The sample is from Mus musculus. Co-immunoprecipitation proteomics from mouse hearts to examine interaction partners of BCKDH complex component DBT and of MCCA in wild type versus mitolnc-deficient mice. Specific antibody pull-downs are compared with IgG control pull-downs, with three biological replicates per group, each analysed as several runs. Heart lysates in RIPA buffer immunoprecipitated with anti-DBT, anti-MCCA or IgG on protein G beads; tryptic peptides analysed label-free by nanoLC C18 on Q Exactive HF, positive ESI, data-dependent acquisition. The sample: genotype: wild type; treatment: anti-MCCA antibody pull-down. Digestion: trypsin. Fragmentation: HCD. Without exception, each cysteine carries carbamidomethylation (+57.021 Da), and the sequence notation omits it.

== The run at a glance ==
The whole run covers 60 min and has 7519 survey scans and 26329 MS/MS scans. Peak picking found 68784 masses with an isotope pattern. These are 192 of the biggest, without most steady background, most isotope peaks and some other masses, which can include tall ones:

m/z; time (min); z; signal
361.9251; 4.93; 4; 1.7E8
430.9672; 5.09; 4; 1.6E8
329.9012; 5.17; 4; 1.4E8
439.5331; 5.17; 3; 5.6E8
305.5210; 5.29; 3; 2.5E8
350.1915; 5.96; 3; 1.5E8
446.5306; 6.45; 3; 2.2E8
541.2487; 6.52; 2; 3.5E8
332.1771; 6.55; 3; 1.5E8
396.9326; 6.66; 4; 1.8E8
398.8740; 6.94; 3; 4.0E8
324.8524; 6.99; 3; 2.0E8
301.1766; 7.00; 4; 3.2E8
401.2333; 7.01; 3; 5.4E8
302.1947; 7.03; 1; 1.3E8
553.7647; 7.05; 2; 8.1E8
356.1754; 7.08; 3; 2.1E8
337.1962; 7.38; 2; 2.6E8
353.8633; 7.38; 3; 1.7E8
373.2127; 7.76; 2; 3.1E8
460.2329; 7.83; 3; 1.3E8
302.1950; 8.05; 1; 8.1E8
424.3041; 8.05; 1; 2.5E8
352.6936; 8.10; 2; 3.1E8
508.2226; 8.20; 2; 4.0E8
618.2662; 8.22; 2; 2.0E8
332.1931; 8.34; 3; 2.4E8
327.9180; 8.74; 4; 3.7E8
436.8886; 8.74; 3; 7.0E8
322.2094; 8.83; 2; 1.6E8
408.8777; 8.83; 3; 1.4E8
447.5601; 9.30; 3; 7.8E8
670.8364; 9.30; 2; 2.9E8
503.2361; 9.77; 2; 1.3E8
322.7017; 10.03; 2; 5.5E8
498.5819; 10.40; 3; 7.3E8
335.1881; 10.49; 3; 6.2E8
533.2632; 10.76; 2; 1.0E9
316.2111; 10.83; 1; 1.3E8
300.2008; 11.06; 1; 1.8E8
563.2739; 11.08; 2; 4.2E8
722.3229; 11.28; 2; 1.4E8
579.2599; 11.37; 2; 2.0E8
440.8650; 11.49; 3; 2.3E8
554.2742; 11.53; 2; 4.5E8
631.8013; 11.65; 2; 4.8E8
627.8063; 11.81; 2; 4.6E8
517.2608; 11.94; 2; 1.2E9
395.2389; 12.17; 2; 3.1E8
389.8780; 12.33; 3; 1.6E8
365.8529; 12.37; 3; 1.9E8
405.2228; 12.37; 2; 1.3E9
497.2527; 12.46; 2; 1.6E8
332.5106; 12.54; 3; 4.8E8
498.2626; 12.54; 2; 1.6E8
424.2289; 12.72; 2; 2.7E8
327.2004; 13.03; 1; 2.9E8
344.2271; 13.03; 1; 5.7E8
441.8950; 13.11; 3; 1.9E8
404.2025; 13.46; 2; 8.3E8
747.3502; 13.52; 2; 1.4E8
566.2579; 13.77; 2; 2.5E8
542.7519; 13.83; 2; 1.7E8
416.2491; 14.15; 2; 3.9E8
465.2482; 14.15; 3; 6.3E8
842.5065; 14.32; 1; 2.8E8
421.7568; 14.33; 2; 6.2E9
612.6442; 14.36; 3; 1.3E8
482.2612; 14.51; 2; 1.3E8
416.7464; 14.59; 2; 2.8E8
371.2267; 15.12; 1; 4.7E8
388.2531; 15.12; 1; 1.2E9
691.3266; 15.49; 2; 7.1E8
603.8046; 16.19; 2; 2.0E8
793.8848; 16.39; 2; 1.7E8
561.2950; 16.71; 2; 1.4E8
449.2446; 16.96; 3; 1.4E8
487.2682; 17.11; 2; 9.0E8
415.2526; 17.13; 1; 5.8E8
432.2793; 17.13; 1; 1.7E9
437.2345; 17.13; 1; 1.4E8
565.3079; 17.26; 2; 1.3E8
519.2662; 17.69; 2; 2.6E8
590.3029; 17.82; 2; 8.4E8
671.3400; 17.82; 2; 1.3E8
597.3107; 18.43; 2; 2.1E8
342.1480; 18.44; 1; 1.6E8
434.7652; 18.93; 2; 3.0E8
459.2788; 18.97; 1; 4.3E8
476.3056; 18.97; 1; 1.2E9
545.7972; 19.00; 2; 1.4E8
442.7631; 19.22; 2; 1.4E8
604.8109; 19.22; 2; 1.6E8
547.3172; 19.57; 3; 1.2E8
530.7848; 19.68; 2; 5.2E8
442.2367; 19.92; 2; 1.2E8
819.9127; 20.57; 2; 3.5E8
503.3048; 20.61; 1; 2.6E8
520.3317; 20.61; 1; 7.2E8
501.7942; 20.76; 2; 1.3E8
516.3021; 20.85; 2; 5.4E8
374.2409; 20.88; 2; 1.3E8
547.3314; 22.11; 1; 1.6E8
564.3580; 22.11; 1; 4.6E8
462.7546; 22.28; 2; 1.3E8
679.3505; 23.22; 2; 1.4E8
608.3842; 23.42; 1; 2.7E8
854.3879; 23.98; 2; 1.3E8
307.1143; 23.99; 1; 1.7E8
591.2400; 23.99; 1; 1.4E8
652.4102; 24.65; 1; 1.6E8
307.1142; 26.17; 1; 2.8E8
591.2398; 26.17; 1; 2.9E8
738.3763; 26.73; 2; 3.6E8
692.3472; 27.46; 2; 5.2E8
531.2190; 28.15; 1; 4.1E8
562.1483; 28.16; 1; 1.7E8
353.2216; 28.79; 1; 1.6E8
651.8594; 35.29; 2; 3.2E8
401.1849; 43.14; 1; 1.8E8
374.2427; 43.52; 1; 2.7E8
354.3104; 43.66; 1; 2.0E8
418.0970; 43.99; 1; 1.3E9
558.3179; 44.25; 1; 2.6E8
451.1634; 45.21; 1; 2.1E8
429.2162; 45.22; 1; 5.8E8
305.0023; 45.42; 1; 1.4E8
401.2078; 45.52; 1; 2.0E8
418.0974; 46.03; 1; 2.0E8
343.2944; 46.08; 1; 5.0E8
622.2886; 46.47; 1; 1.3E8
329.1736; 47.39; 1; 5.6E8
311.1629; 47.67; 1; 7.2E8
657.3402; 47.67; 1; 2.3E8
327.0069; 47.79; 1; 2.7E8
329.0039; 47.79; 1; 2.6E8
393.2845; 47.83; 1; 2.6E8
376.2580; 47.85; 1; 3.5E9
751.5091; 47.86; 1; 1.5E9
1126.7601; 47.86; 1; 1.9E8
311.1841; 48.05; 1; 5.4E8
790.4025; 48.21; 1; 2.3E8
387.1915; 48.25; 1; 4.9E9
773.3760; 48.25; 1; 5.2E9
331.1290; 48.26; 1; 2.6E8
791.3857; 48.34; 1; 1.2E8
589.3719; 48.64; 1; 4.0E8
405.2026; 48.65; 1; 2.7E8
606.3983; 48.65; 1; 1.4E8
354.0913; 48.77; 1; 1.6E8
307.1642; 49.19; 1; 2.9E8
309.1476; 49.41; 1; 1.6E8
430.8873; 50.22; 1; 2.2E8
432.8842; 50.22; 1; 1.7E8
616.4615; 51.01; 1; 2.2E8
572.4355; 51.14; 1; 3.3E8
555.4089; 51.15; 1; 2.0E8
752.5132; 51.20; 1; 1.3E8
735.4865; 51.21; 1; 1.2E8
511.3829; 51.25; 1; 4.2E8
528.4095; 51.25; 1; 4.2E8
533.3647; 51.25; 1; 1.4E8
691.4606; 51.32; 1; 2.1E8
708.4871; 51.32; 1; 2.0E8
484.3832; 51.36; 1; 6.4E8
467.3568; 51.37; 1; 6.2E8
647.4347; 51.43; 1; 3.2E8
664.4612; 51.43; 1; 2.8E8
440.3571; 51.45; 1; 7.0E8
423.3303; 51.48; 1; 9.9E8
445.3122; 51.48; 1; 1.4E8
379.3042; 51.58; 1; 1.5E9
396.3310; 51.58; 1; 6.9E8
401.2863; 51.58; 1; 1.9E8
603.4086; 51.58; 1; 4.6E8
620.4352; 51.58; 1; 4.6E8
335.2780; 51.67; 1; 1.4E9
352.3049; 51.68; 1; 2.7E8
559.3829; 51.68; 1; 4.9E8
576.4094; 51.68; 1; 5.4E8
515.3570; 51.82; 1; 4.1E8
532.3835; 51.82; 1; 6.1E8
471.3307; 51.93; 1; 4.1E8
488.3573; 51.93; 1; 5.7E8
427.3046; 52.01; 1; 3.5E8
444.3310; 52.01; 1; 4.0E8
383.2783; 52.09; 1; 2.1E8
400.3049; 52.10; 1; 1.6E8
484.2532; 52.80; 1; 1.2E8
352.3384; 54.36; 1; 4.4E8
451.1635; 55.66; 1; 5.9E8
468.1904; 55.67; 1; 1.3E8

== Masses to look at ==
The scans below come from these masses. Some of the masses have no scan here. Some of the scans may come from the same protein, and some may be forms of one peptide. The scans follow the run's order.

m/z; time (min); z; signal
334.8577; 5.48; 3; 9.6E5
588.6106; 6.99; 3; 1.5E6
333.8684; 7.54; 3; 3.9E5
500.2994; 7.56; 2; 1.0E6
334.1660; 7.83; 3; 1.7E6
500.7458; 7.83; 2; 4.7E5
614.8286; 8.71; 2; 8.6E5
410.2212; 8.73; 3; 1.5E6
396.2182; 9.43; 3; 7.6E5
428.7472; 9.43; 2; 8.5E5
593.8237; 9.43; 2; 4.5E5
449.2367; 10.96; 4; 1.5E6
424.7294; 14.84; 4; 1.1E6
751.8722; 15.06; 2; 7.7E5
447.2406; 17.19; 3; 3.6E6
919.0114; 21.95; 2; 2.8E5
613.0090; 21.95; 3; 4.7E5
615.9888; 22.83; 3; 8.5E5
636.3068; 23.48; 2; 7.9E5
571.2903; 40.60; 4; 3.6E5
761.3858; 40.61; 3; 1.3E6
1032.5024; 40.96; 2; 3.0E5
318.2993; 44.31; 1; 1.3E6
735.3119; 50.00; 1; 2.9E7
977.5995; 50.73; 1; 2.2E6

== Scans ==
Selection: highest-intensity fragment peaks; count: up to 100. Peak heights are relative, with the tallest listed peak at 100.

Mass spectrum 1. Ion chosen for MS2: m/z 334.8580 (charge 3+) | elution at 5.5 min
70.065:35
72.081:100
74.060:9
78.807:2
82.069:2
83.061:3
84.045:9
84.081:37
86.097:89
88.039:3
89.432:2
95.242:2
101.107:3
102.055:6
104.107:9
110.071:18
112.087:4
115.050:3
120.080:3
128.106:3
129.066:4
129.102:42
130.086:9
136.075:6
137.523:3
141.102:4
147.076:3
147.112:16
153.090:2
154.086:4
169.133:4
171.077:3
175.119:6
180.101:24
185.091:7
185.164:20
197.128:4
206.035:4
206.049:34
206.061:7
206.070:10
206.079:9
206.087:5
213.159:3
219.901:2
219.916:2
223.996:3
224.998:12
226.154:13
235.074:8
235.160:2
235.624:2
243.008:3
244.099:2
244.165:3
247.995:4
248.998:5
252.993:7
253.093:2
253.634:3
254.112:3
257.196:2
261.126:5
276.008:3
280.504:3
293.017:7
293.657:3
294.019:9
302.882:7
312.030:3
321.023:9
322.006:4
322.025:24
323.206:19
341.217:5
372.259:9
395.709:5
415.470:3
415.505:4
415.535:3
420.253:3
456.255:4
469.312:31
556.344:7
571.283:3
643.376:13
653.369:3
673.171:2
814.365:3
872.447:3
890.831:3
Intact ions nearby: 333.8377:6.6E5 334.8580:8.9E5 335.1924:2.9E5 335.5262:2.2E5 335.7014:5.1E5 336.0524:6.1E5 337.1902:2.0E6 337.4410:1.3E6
Peak labels: y1 +K = 147.112 | y1++ = 74.060 | y3 +PK = 372.259 | y4 +P = 469.312 | y4++ = 235.160 | y5 +S = 556.344 | y6 +S = 643.376 | y7++ +M(ox) = 395.709 | b2 +VL = 213.159 | y1-H2O = 129.102 | y1-NH3 = 130.086 | y2-H2O = 257.196 | a2 = 185.164 | int. SP = 185.091 | int. PK = 226.154 | int. M(ox)S = 235.074 | int. LM(ox) = 261.126 | int. PPK = 323.206 | immonium P = 70.065 | immonium V = 72.081 | immonium K-NH3 = 84.081 | immonium L/I = 86.097 | immonium K = 101.107
Likeliest peptide: VLM(ox)SSPPKK
Match confidence: high

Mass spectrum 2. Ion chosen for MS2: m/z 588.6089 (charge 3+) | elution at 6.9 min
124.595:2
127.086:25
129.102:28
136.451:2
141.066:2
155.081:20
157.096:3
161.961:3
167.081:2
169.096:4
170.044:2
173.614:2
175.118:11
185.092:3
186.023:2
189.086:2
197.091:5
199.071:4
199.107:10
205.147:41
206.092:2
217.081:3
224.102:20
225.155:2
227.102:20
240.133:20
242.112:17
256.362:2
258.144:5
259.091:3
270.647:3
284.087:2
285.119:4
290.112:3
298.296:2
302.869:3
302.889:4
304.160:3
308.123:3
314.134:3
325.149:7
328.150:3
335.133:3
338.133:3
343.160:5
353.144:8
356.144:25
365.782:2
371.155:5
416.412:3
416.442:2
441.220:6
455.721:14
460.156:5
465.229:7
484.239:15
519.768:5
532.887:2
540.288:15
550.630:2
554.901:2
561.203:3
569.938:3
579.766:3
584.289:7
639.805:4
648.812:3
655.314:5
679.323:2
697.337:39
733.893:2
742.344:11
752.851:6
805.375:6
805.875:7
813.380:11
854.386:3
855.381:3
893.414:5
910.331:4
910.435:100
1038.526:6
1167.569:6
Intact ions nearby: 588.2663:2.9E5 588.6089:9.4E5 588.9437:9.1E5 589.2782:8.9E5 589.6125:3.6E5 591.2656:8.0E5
Peak labels: y1 +R = 175.118 | y2 +E = 304.160 | y3 +H = 441.220 | y4 +V = 540.288 | y4++ = 270.647 | y5 +D = 655.314 | y6 +S = 742.344 | y7 +A = 813.380 | y8 +P = 910.435 | y8++ = 455.721 | y9 +K = 1038.526 | y9++ = 519.768 | y10 +E = 1167.569 | y10++ = 584.289 | y11++ +E = 648.812 | y12++ +P = 697.337 | y14++ +SE = 805.375 | b2 +GP = 155.081 | b3 +S = 242.112 | b4 +E = 371.155 | b8 = 854.386 | y8-NH3 = 893.414 | y11-H2O++ = 639.805 | y13-H2O++ = 752.851 | b3-H2O = 224.102 | b4-H2O = 353.144 | a2 = 127.086 | a4 = 343.160 | int. PS-CO = 157.096 | int. PS-H2O = 167.081 | int. PA = 169.096 | int. PS = 185.092 | int. SE-CO = 189.086 | int. SE-H2O = 199.071 | int. EP-CO = 199.107 | int. SE = 217.081 | int. EP = 227.102 | int. EK-H2O = 240.133 | int. EK = 258.144 | int. EE = 259.091 | int. PSE = 314.134 | int. EPE-H2O = 338.133 | int. EPE = 356.144 | int. PEEK = 484.239 | y14++ isotope = 805.875 | b8 isotope = 855.381
Likeliest peptide: GPSEPEEKPASDVHER
Match confidence: high

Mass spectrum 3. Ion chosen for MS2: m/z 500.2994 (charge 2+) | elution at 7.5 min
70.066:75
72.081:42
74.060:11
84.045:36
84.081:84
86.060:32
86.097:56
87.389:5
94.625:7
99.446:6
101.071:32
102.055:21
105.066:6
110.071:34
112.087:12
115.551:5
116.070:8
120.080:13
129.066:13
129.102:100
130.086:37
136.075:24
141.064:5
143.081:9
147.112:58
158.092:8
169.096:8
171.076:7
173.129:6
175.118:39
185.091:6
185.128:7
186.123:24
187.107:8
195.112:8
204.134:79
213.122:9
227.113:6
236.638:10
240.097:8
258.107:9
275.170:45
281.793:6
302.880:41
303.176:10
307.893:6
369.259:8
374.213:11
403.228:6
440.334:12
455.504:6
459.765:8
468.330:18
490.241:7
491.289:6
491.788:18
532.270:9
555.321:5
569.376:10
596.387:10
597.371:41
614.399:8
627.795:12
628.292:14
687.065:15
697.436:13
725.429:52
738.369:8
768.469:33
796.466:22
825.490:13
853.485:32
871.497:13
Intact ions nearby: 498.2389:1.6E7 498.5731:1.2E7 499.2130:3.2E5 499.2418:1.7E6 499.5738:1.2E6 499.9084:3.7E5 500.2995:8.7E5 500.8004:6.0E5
Peak labels: y1 +K = 147.112 | y2 +G = 204.134 | y3 +A = 275.170 | y4 +Q = 403.228 | y5 +Q(deam) = 532.270 | b3 +RLV = 369.259 | b4 +V = 468.330 | b5 +Q(deam) = 597.371 | b6 +Q = 725.429 | b7 +A = 796.466 | b8 +G = 853.485 | y1-H2O = 129.102 | y1-NH3 = 130.086 | y2-H2O = 186.123 | y2-NH3 = 187.107 | a4 = 440.334 | a5 = 569.376 | a6 = 697.436 | a7 = 768.469 | a8 = 825.490 | precursor-H2O++ = 491.289 | precursor-NH3++ = 491.788 | immonium V = 72.081 | immonium Q-NH3 = 84.045 | immonium K-NH3 = 84.081 | immonium L/I = 86.097 | immonium Q = 101.071 | immonium R-NH3 = 112.087
Likeliest peptide: RLVVQ(deam)QAGK
Match confidence: fairly high

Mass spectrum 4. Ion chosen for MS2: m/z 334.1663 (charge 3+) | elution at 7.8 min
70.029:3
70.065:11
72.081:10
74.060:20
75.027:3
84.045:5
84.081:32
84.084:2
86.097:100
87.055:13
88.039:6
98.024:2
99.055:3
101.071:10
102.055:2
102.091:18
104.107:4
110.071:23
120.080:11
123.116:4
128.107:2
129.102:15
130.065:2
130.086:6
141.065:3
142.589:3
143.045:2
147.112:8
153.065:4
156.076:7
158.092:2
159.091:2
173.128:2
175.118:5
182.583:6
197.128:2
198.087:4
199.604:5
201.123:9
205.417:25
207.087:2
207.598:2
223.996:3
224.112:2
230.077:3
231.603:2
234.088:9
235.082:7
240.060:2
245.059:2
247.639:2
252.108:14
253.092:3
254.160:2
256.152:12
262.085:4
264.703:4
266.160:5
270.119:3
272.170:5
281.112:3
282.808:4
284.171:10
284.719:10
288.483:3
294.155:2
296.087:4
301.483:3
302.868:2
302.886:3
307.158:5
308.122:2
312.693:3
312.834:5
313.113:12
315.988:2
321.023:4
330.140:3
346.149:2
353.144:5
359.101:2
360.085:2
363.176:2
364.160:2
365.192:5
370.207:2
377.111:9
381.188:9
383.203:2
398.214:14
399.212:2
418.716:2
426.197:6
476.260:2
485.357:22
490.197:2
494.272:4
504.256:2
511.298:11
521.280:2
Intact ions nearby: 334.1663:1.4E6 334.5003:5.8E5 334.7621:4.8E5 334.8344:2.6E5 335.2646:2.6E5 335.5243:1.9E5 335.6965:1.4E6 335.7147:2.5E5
Peak labels: y1 +K = 147.112 | y1++ = 74.060 | y2 +H = 284.171 | y2++ = 142.589 | y3 +N = 398.214 | y4 +L = 511.298 | y4++ = 256.152 | y5++ +I = 312.693 | y6++ +D = 370.207 | b2 +M(ox)N = 262.085 | b3 +D = 377.111 | b4 +I = 490.197 | y1-H2O = 129.102 | y1-NH3 = 130.086 | y2-H2O = 266.160 | y3-NH3 = 381.188 | y4-NH3 = 494.272 | y4-NH3++ = 247.639 | y7-NH3++ = 418.716 | b2-CH4SO = 198.087 | b2-NH3 = 245.059 | b3-CH4SO = 313.113 | b3-H2O = 359.101 | b3-NH3 = 360.085 | b4-CH4SO = 426.197 | a2 = 234.088 | precursor-CH4SO+++ = 312.834 | int. LNH = 365.192 | immonium K-NH3 = 84.081 | immonium L/I = 86.097 | immonium N = 87.055 | immonium D = 88.039 | immonium H = 110.071
Likeliest peptide: M(ox)NDILNHK
Match confidence: high

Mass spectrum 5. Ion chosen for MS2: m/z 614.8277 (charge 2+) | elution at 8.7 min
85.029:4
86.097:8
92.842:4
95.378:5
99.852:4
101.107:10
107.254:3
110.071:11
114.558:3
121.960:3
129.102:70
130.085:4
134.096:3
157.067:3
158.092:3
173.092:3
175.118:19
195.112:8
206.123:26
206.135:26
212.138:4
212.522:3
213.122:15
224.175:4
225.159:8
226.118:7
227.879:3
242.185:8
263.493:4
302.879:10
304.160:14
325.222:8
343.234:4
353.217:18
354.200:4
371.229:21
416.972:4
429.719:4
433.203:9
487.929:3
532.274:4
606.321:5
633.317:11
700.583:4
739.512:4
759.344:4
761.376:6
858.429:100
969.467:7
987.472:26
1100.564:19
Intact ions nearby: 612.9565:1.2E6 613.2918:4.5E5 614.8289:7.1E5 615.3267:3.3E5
Peak labels: y1 +R = 175.118 | y2 +E = 304.160 | y3 +E = 433.203 | y4 +V = 532.274 | y5 +T = 633.317 | y6 +Q = 761.376 | y7 +P = 858.429 | y7++ = 429.719 | y8 +E = 987.472 | y9 +L = 1100.564 | b2 +KL = 242.185 | b3 +E = 371.229 | y1-NH3 = 158.092 | y8-H2O = 969.467 | b2-H2O = 224.175 | b2-NH3 = 225.159 | b3-H2O = 353.217 | b3-NH3 = 354.200 | a1 = 101.107 | a3 = 343.234 | precursor-NH3++ = 606.321 | int. PQ = 226.118 | immonium L/I = 86.097
Likeliest peptide: KLEPQTVEER
Match confidence: high

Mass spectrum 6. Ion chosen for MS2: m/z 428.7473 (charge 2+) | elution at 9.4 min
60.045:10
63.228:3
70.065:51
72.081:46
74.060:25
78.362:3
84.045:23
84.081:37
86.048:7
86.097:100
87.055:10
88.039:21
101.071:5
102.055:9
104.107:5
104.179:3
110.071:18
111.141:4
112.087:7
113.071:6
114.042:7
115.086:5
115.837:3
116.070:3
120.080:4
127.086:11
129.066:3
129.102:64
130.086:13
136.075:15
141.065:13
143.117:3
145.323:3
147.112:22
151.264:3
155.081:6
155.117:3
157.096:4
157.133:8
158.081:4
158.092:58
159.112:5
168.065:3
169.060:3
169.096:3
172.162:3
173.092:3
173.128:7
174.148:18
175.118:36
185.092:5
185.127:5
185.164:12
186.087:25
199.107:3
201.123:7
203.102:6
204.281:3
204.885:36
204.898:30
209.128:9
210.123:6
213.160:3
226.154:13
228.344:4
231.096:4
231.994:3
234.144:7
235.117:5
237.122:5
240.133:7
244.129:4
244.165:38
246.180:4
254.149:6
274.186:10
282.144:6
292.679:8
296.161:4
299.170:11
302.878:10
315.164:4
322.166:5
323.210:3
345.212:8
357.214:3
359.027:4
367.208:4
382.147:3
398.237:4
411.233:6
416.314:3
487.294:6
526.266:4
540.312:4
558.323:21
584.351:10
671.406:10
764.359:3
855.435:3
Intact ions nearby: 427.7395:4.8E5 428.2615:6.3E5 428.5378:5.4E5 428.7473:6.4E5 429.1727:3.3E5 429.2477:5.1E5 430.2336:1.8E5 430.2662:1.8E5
Peak labels: y1 +K = 147.112 | y2 +P = 244.165 | y3 +T = 345.212 | y6 +AAA = 558.323 | y7 +L = 671.406 | b2 +NA = 186.087 | b3 +L = 299.170 | y1-H2O = 129.102 | y1-NH3 = 130.086 | y2-H2O = 226.154 | y4-H2O = 398.237 | y6-H2O = 540.312 | b2-NH3 = 169.060 | b3-NH3 = 282.144 | a1 = 87.055 | a2 = 158.092 | int. AAT = 244.129 | int. AAAT = 315.164 | immonium P = 70.065 | immonium T = 74.060 | immonium K-NH3 = 84.081 | immonium L/I = 86.097
Likeliest peptide: NALAAATPK
Match confidence: high

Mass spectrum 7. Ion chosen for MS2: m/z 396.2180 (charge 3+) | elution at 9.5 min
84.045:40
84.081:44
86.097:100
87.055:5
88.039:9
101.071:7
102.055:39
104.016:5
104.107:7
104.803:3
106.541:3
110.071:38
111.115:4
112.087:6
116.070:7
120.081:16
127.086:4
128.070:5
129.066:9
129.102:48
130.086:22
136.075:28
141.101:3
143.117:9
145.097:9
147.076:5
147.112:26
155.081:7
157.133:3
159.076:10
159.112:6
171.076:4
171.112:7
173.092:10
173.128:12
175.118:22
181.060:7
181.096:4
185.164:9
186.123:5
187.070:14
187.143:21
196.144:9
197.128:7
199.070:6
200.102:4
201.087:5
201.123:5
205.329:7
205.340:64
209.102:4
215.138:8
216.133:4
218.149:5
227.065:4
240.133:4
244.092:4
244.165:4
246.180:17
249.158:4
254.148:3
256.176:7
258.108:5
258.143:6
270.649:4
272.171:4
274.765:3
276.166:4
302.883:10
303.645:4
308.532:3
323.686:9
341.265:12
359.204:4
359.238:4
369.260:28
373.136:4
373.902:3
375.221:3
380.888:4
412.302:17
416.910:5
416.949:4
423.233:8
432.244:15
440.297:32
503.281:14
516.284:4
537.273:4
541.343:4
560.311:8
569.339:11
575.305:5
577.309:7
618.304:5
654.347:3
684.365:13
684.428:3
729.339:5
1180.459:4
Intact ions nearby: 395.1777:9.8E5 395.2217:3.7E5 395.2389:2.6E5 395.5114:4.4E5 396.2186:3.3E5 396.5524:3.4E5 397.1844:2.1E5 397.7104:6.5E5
Peak labels: y1 +K = 147.112 | y2 +V = 246.180 | y3 +E = 375.221 | y4 +G = 432.244 | y5 +A = 503.281 | y6 +D = 618.304 | b2 +RV = 256.176 | b3 +L = 369.260 | b4 +A = 440.297 | b5 +E = 569.339 | b6 +D = 684.365 | y1-H2O = 129.102 | y1-NH3 = 130.086 | y7-H2O = 729.339 | b2-NH3++ = 120.081 | b5-H2O++ = 276.166 | a3 = 341.265 | a4 = 412.302 | a5 = 541.343 | int. DAG = 244.092 | int. AGE = 258.108 | int. EDAG = 373.136 | immonium E-H2O = 84.045 | immonium K-NH3 = 84.081 | immonium L/I = 86.097 | immonium D = 88.039 | immonium E = 102.055 | immonium R-NH3 = 112.087
Likeliest peptide: RVLAEDAGEVK
Match confidence: high

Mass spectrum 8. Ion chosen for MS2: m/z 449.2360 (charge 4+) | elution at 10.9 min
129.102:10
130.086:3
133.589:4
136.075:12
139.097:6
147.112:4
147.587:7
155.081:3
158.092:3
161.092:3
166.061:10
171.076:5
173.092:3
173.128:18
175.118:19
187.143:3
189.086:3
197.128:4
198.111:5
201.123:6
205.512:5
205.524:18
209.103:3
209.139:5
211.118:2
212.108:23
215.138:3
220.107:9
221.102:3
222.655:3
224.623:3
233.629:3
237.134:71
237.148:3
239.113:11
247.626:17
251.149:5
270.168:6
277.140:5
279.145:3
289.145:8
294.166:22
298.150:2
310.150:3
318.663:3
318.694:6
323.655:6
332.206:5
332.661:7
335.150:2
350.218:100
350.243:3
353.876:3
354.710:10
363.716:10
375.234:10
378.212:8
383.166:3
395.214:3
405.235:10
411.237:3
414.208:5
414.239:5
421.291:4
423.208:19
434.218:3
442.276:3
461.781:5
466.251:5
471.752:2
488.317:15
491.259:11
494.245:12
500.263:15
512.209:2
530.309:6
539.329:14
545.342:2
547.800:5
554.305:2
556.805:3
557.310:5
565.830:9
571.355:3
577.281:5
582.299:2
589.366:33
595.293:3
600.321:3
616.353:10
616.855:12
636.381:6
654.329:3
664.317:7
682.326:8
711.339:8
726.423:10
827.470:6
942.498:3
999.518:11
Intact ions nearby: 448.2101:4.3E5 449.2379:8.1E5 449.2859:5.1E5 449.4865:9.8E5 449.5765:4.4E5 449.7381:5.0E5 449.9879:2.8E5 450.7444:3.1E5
Peak labels: y1 +R = 175.118 | y3 +TV = 375.234 | y4 +L = 488.317 | y5 +T = 589.366 | y6 +H = 726.423 | y6++ = 363.716 | y7 +T = 827.470 | y7++ = 414.239 | y8 +D = 942.498 | y8++ = 471.752 | y9 +G = 999.518 | y9++ = 500.263 | y10++ +L = 556.805 | y11++ +S = 600.321 | b2 +RH = 294.166 | b2++ = 147.587 | b3 +E = 423.208 | b3++ = 212.108 | b4 +A = 494.245 | b4++ = 247.626 | b5 +T = 595.293 | b5++ = 298.150 | b6 +S = 682.326 | y1-NH3 = 158.092 | y5-H2O = 571.355 | y6-H2O++ = 354.710 | y7-H2O++ = 405.235 | y9-H2O++ = 491.259 | y10-H2O++ = 547.800 | b2-NH3 = 277.140 | b4-NH3++ = 239.113 | b5-H2O = 577.281 | b5-H2O++ = 289.145 | b6-H2O = 664.317 | b6-H2O++ = 332.661 | a3 = 395.214 | a4 = 466.251 | a6 = 654.329 | int. AT-H2O = 155.081 | int. TS-CO = 161.092 | int. TS-H2O = 171.076 | int. AT = 173.092 | int. SL-CO = 173.128 | int. TL-CO = 187.143 | int. TS = 189.086 | int. TL-H2O = 197.128 | int. SL = 201.123 | int. TL = 215.138
Likeliest peptide: RHEATSLGDTHTLTVR
Match confidence: high

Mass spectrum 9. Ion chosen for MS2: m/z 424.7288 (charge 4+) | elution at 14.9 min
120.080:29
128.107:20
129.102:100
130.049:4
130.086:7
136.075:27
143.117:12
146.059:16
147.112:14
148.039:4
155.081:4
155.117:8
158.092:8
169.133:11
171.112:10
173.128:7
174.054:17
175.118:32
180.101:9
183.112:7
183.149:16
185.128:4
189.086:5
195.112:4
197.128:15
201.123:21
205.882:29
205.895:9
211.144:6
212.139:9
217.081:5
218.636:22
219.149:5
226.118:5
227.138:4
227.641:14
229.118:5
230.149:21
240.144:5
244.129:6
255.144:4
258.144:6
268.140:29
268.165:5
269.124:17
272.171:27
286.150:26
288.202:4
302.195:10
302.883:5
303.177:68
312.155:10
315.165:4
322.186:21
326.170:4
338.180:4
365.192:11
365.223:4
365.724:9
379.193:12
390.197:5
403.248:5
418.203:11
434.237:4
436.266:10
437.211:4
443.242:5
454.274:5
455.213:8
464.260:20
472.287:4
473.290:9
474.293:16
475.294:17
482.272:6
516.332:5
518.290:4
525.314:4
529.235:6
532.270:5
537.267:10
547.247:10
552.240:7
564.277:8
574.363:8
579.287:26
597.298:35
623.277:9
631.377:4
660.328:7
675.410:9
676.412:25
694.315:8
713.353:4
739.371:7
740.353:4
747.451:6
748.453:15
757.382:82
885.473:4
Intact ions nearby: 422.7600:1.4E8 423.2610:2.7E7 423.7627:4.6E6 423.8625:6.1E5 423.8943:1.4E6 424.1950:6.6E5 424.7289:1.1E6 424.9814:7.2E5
Peak labels: y1 +R = 175.118 | y2 +Q = 303.177 | y3 +D = 418.203 | y4 +E = 547.247 | y5 +L = 660.328 | y6 +P = 757.382 | y6++ = 379.193 | y7 +K = 885.473 | y7++ = 443.242 | b2 +ER = 286.150 | b4 +PV = 482.272 | b5 +D = 597.298 | y1-NH3 = 158.092 | y4-H2O = 529.235 | y6-H2O = 739.371 | y6-NH3 = 740.353 | y7-H2O++ = 434.237 | b2-H2O = 268.140 | b2-NH3 = 269.124 | b3-H2O = 365.192 | b4-H2O = 464.260 | b5-H2O = 579.287 | a4 = 454.274 | int. PVD = 312.155 | int. PLED = 455.213
Likeliest peptide: ERPVDITKPLEDQR
Match confidence: high

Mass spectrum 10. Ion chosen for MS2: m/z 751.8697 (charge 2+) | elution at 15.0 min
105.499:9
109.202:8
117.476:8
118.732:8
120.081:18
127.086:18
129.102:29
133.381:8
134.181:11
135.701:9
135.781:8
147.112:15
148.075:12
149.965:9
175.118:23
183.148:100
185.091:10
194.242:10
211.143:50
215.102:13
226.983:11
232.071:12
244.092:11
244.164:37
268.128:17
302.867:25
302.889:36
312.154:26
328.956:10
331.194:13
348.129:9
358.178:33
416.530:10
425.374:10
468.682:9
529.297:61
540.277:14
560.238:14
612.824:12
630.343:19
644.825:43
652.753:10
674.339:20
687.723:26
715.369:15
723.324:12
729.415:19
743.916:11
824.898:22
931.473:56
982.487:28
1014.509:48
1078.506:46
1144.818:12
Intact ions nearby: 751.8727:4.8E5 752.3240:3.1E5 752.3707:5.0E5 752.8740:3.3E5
Peak labels: y1 +K = 147.112 | y2 +P = 244.164 | y3 +S = 331.194 | y5 +PT = 529.297 | y6 +T = 630.343 | y7 +V = 729.415 | y9 +SD = 931.473 | y10 +M(ox) = 1078.506 | y12++ +PI = 644.825 | b2 +VD = 215.102 | b3 +P = 312.154 | y1-H2O = 129.102 | y10-CH4SO = 1014.509 | y12-CH4SO++ = 612.824 | int. PIM(ox) = 358.178 | int. PIM(ox)SD = 560.238
Likeliest peptide: VDPIM(ox)SDVTPTSPK
Match confidence: high

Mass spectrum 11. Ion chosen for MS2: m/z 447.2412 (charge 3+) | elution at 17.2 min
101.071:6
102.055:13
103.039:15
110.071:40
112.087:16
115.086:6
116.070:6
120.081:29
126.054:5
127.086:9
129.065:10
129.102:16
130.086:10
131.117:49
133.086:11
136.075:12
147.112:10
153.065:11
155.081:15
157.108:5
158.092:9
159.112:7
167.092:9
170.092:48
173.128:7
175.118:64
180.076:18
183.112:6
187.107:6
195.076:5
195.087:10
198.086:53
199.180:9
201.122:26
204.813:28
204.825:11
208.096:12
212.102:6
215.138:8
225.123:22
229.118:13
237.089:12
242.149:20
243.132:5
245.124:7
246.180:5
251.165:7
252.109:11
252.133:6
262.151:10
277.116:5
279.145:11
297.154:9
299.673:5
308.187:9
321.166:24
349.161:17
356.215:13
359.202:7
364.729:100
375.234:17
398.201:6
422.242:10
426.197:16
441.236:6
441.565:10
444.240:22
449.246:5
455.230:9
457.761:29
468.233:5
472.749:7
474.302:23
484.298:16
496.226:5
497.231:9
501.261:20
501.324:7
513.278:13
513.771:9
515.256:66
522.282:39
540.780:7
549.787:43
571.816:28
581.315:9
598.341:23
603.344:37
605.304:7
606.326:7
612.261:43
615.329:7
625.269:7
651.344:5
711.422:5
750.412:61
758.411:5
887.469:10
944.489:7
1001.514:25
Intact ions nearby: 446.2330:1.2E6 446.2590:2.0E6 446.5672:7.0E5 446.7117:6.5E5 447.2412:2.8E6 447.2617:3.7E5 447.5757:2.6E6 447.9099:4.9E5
Peak labels: y1 +R = 175.118 | y2 +S = 262.151 | y3 +L = 375.234 | y4 +V = 474.302 | y5 +E = 603.344 | y6 +F = 750.412 | y7 +H = 887.469 | y7++ = 444.240 | y8 +G = 944.489 | y8++ = 472.749 | y9 +G = 1001.514 | y9++ = 501.261 | y10++ +P = 549.787 | b2 +IQ = 242.149 | y1-H2O = 157.108 | y1-NH3 = 158.092 | y2-NH3 = 245.124 | y10-H2O++ = 540.780 | y11-NH3++ = 605.304 | b2-NH3 = 225.123 | precursor-H2O+++ = 441.236 | precursor-NH3+++ = 441.565 | int. PGG = 212.102 | int. GGH = 252.109 | int. PGGH = 349.161 | int. PGGHF = 496.226 | int. PGGHFE = 625.269 | immonium Q = 101.071 | immonium E = 102.055 | immonium H = 110.071 | immonium R-NH3 = 112.087 | immonium F = 120.081
Likeliest peptide: IQPGGHFEVLSR
Match confidence: high

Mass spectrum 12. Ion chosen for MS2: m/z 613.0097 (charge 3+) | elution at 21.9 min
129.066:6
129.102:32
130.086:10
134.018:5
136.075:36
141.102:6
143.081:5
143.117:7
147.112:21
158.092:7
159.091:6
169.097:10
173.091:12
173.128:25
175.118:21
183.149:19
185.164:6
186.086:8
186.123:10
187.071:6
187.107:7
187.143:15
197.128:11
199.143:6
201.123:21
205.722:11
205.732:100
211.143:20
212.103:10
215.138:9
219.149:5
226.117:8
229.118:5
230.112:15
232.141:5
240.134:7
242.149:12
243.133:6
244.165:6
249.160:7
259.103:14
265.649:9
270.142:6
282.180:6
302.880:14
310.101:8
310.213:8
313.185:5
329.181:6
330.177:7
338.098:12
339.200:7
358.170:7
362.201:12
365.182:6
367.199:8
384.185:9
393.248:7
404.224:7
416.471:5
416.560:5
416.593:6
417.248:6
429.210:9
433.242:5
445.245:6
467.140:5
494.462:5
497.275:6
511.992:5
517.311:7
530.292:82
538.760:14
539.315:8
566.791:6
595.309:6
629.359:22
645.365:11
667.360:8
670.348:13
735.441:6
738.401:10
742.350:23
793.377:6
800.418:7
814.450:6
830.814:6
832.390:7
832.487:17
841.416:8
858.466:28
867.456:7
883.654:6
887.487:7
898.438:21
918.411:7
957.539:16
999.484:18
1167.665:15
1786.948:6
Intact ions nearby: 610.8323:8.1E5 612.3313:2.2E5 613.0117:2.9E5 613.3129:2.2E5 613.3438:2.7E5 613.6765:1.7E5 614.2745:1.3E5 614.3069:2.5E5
Peak labels: y1 +K = 147.112 | y3 +SQ = 362.201 | y4 +A = 433.242 | y5 +P = 530.292 | y5++ = 265.649 | y6 +V = 629.359 | y8 +TQ = 858.466 | y9 +V = 957.539 | y11 +PL = 1167.665 | b3 +GSN = 259.103 | b4 +V = 358.170 | b5 +A = 429.210 | b7 +LQ = 670.348 | y1-H2O = 129.102 | y1-NH3 = 130.086 | y3-NH3++ = 173.091 | a4 = 330.177 | int. PLV = 310.213 | int. ALQ = 313.185 | int. VTQ = 329.181 | int. LQP = 339.200 | int. PASQ = 384.185 | int. PLVTQ = 539.315
Likeliest peptide: GSNVALQPLVTQVPASQK
Match confidence: high

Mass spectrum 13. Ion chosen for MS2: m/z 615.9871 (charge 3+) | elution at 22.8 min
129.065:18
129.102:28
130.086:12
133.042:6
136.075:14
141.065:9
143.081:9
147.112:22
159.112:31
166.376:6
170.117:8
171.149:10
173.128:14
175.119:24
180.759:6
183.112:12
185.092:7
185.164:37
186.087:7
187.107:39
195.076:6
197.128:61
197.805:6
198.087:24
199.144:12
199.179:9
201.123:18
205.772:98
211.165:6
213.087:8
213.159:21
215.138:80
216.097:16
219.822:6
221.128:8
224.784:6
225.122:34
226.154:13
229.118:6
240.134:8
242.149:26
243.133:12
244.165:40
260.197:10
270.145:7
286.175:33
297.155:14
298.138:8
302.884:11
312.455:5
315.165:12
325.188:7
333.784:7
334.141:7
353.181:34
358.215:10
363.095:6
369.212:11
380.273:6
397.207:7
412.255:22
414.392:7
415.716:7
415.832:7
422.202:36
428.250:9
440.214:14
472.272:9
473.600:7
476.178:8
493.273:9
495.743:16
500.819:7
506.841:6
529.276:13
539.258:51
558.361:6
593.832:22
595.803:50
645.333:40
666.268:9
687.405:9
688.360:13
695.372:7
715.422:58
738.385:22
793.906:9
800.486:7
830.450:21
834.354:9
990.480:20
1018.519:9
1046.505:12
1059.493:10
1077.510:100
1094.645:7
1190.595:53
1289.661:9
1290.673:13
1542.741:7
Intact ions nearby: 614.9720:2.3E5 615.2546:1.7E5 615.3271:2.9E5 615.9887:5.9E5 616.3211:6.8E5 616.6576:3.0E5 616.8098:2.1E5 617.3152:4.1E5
Peak labels: y1 +K = 147.112 | y2 +P = 244.165 | y4 +PA = 412.255 | y6 +FR = 715.422 | y6++ = 358.215 | y7 +D = 830.450 | y8 +C = 990.480 | y8++ = 495.743 | y9 +S = 1077.510 | y9++ = 539.258 | y10 +L = 1190.595 | y10++ = 595.803 | y11 +V = 1289.661 | y11++ = 645.333 | y13++ +SV = 738.385 | b2 +EL = 243.133 | y1-H2O = 129.102 | y1-NH3 = 130.086 | y2-H2O = 226.154 | y9-H2O = 1059.493 | y14-NH3++ = 793.906 | b2-H2O = 225.122 | b3-H2O = 353.181 | b4-H2O = 440.214 | a2 = 215.138 | int. SV-CO = 159.112 | int. VV-CO = 171.149 | int. LS-CO = 173.128 | int. LS-H2O = 183.112 | int. VL-CO = 185.164 | int. SV = 187.107 | int. QS-H2O = 198.087 | int. VV = 199.144 | int. LS = 201.123 | int. VL = 213.159 | int. QS = 216.097 | int. LQ = 242.149 | int. SVV = 286.175 | int. QSV-H2O = 297.155 | int. QSV = 315.165 | int. SCD = 363.095 | int. LQSV = 428.250 | int. LSCD = 476.178 | immonium C(cam) = 133.042 | y11 isotope = 1290.673
Likeliest peptide: ELQSVVLSCDFRPAPK
Match confidence: high

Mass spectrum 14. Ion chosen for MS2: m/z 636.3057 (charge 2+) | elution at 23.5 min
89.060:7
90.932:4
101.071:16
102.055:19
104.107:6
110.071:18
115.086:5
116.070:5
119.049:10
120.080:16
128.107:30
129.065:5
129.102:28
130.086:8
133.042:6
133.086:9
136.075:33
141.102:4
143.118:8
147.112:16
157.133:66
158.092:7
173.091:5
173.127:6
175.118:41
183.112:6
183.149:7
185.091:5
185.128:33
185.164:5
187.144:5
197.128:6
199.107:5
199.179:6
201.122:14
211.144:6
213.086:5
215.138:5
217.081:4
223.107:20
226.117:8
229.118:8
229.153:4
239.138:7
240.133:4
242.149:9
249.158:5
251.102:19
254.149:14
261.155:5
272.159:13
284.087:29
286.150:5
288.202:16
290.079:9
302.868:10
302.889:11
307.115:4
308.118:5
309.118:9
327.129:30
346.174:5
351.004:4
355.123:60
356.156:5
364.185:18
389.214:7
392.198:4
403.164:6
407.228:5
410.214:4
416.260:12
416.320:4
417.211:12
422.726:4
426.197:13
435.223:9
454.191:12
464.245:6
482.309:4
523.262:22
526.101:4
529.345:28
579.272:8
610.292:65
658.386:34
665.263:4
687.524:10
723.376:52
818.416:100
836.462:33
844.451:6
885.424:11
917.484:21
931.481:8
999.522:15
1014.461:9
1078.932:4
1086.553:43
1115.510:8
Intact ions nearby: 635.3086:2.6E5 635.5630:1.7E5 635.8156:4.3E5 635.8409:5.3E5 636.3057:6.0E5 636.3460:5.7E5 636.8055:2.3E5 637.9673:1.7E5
Peak labels: y1 +R = 175.118 | y2 +I = 288.202 | y3 +Q = 416.260 | y4 +L = 529.345 | y5 +E = 658.386 | y6 +C = 818.416 | y7 +V = 917.484 | b3 +(pyro)-QDG = 284.087 | b4 +A = 355.123 | b5 +V = 454.191 | y1-NH3 = 158.092 | a4 = 327.129 | a5 = 426.197 | int. CEL = 403.164 | immonium Q = 101.071 | immonium E = 102.055 | immonium C(cam) = 133.042
Likeliest peptide: (pyro)-QDGAVCELQIR
Match confidence: high

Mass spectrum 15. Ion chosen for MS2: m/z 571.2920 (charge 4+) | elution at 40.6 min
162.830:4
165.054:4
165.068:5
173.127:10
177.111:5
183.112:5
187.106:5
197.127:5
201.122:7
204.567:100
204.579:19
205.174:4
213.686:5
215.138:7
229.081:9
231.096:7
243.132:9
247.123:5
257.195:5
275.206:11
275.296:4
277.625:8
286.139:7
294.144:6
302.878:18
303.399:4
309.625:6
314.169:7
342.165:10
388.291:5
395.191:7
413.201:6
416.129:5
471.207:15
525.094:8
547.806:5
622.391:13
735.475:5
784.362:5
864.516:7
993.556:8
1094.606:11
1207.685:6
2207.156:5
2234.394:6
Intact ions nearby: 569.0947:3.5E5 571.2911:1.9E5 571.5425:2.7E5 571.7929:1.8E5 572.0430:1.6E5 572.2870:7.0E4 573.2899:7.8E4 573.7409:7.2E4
Peak labels: y2 +KK = 275.206 | y3 +L = 388.291 | y5 +AY = 622.391 | y6 +L = 735.475 | y7 +E = 864.516 | y8 +E = 993.556 | y9 +T = 1094.606 | y9++ = 547.806 | y10 +L = 1207.685 | b2 +(ac)-AD = 229.081 | b3 +L = 342.165 | b4 +E = 471.207 | y2-H2O = 257.195 | a3 = 314.169
Likeliest peptide: (ac)-ADLEM(ox)QIESLTEELAYLKK
Match confidence: fairly high

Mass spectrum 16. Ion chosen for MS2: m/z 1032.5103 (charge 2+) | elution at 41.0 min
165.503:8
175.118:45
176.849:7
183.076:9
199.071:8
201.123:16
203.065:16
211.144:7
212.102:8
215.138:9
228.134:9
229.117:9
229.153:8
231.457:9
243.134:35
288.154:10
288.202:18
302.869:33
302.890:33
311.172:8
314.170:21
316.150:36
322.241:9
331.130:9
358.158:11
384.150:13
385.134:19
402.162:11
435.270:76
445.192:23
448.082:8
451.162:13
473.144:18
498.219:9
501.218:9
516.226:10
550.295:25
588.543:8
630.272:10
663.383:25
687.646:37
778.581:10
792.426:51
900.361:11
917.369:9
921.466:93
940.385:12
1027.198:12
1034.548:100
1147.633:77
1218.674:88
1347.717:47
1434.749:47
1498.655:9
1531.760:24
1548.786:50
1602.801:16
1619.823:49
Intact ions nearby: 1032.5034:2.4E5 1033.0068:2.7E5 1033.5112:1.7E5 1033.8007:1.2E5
Peak labels: y1 +R = 175.118 | y2 +L = 288.202 | y3 +F = 435.270 | y4 +D = 550.295 | y5 +I = 663.383 | y6 +E = 792.426 | y7 +Q(deam) = 921.466 | y8 +I = 1034.548 | y9 +L = 1147.633 | y10 +A = 1218.674 | y11 +E = 1347.717 | y12 +S = 1434.749 | y13 +N = 1548.786 | y14 +A = 1619.823 | b2 +SD = 203.065 | b3 +L = 316.150 | b4 +E = 445.192 | b5 +A = 516.226 | b6 +N = 630.272 | y13-NH3 = 1531.760 | y14-NH3 = 1602.801 | b5-H2O = 498.219 | b9-NH3 = 900.361 | a3 = 288.154 | int. DL-CO = 201.123 | int. LE-CO = 215.138 | int. DL = 229.117 | int. LE = 243.134 | int. LEA = 314.170 | int. DLE = 358.158 | int. EANS = 402.162
Likeliest peptide: SDLEANSEALIQ(deam)EIDFLR
Match confidence: high

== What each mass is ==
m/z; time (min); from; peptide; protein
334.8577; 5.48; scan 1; VLM(ox)SSPPKK; Naca
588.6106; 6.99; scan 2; GPSEPEEKPASDVHER; Obscn
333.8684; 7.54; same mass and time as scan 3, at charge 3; RLVVQ(deam)QAGK; Obscn
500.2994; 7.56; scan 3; RLVVQ(deam)QAGK; Obscn
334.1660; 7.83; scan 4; M(ox)NDILNHK; Blmh
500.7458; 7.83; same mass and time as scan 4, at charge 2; M(ox)NDILNHK; Blmh
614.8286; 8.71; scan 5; KLEPQTVEER; Obscn
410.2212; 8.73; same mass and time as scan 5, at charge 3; KLEPQTVEER; Obscn
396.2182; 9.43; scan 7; RVLAEDAGEVK; Obscn
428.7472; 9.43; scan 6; NALAAATPK; Naca
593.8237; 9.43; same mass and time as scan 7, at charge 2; RVLAEDAGEVK; Obscn
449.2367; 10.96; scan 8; RHEATSLGDTHTLTVR; Obscn
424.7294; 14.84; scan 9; ERPVDITKPLEDQR; Obscn
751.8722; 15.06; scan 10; VDPIM(ox)SDVTPTSPK; Naca
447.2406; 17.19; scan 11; IQPGGHFEVLSR; Obscn
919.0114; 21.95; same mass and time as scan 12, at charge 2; GSNVALQPLVTQVPASQK; Naca
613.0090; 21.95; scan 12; GSNVALQPLVTQVPASQK; Naca
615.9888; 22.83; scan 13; ELQSVVLSCDFRPAPK; Obscn
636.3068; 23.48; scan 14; (pyro)-QDGAVCELQIR; Obscn
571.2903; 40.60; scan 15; (ac)-ADLEM(ox)QIESLTEELAYLKK; KRT10 of Homo sapiens (or a close relative), a contaminant
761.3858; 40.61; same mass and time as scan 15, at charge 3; (ac)-ADLEM(ox)QIESLTEELAYLKK; KRT10 of Homo sapiens (or a close relative), a contaminant
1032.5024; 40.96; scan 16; SDLEANSEALIQ(deam)EIDFLR; -
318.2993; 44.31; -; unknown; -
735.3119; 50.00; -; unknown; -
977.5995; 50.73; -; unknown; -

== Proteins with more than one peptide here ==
- Scans 1, 6, 10 and 12: 4 peptides of Nascent polypeptide-associated complex subunit alpha, muscle-specific form (Naca, P70670). These scans cover residues 377-394, 811-824, 876-884 and 1711-1719 of its 2187 residues.
- Scans 2, 3, 5, 7, 8, 9, 11, 13 and 14: 9 peptides of Obscurin (Obscn, A2AAJ9). These scans cover residues 919-927, 2197-2212, 2426-2435, 2693-2703, 2914-2929, 3256-3269, 3842-3852, 5611-5622 and 6301-6316 of its 8886 residues.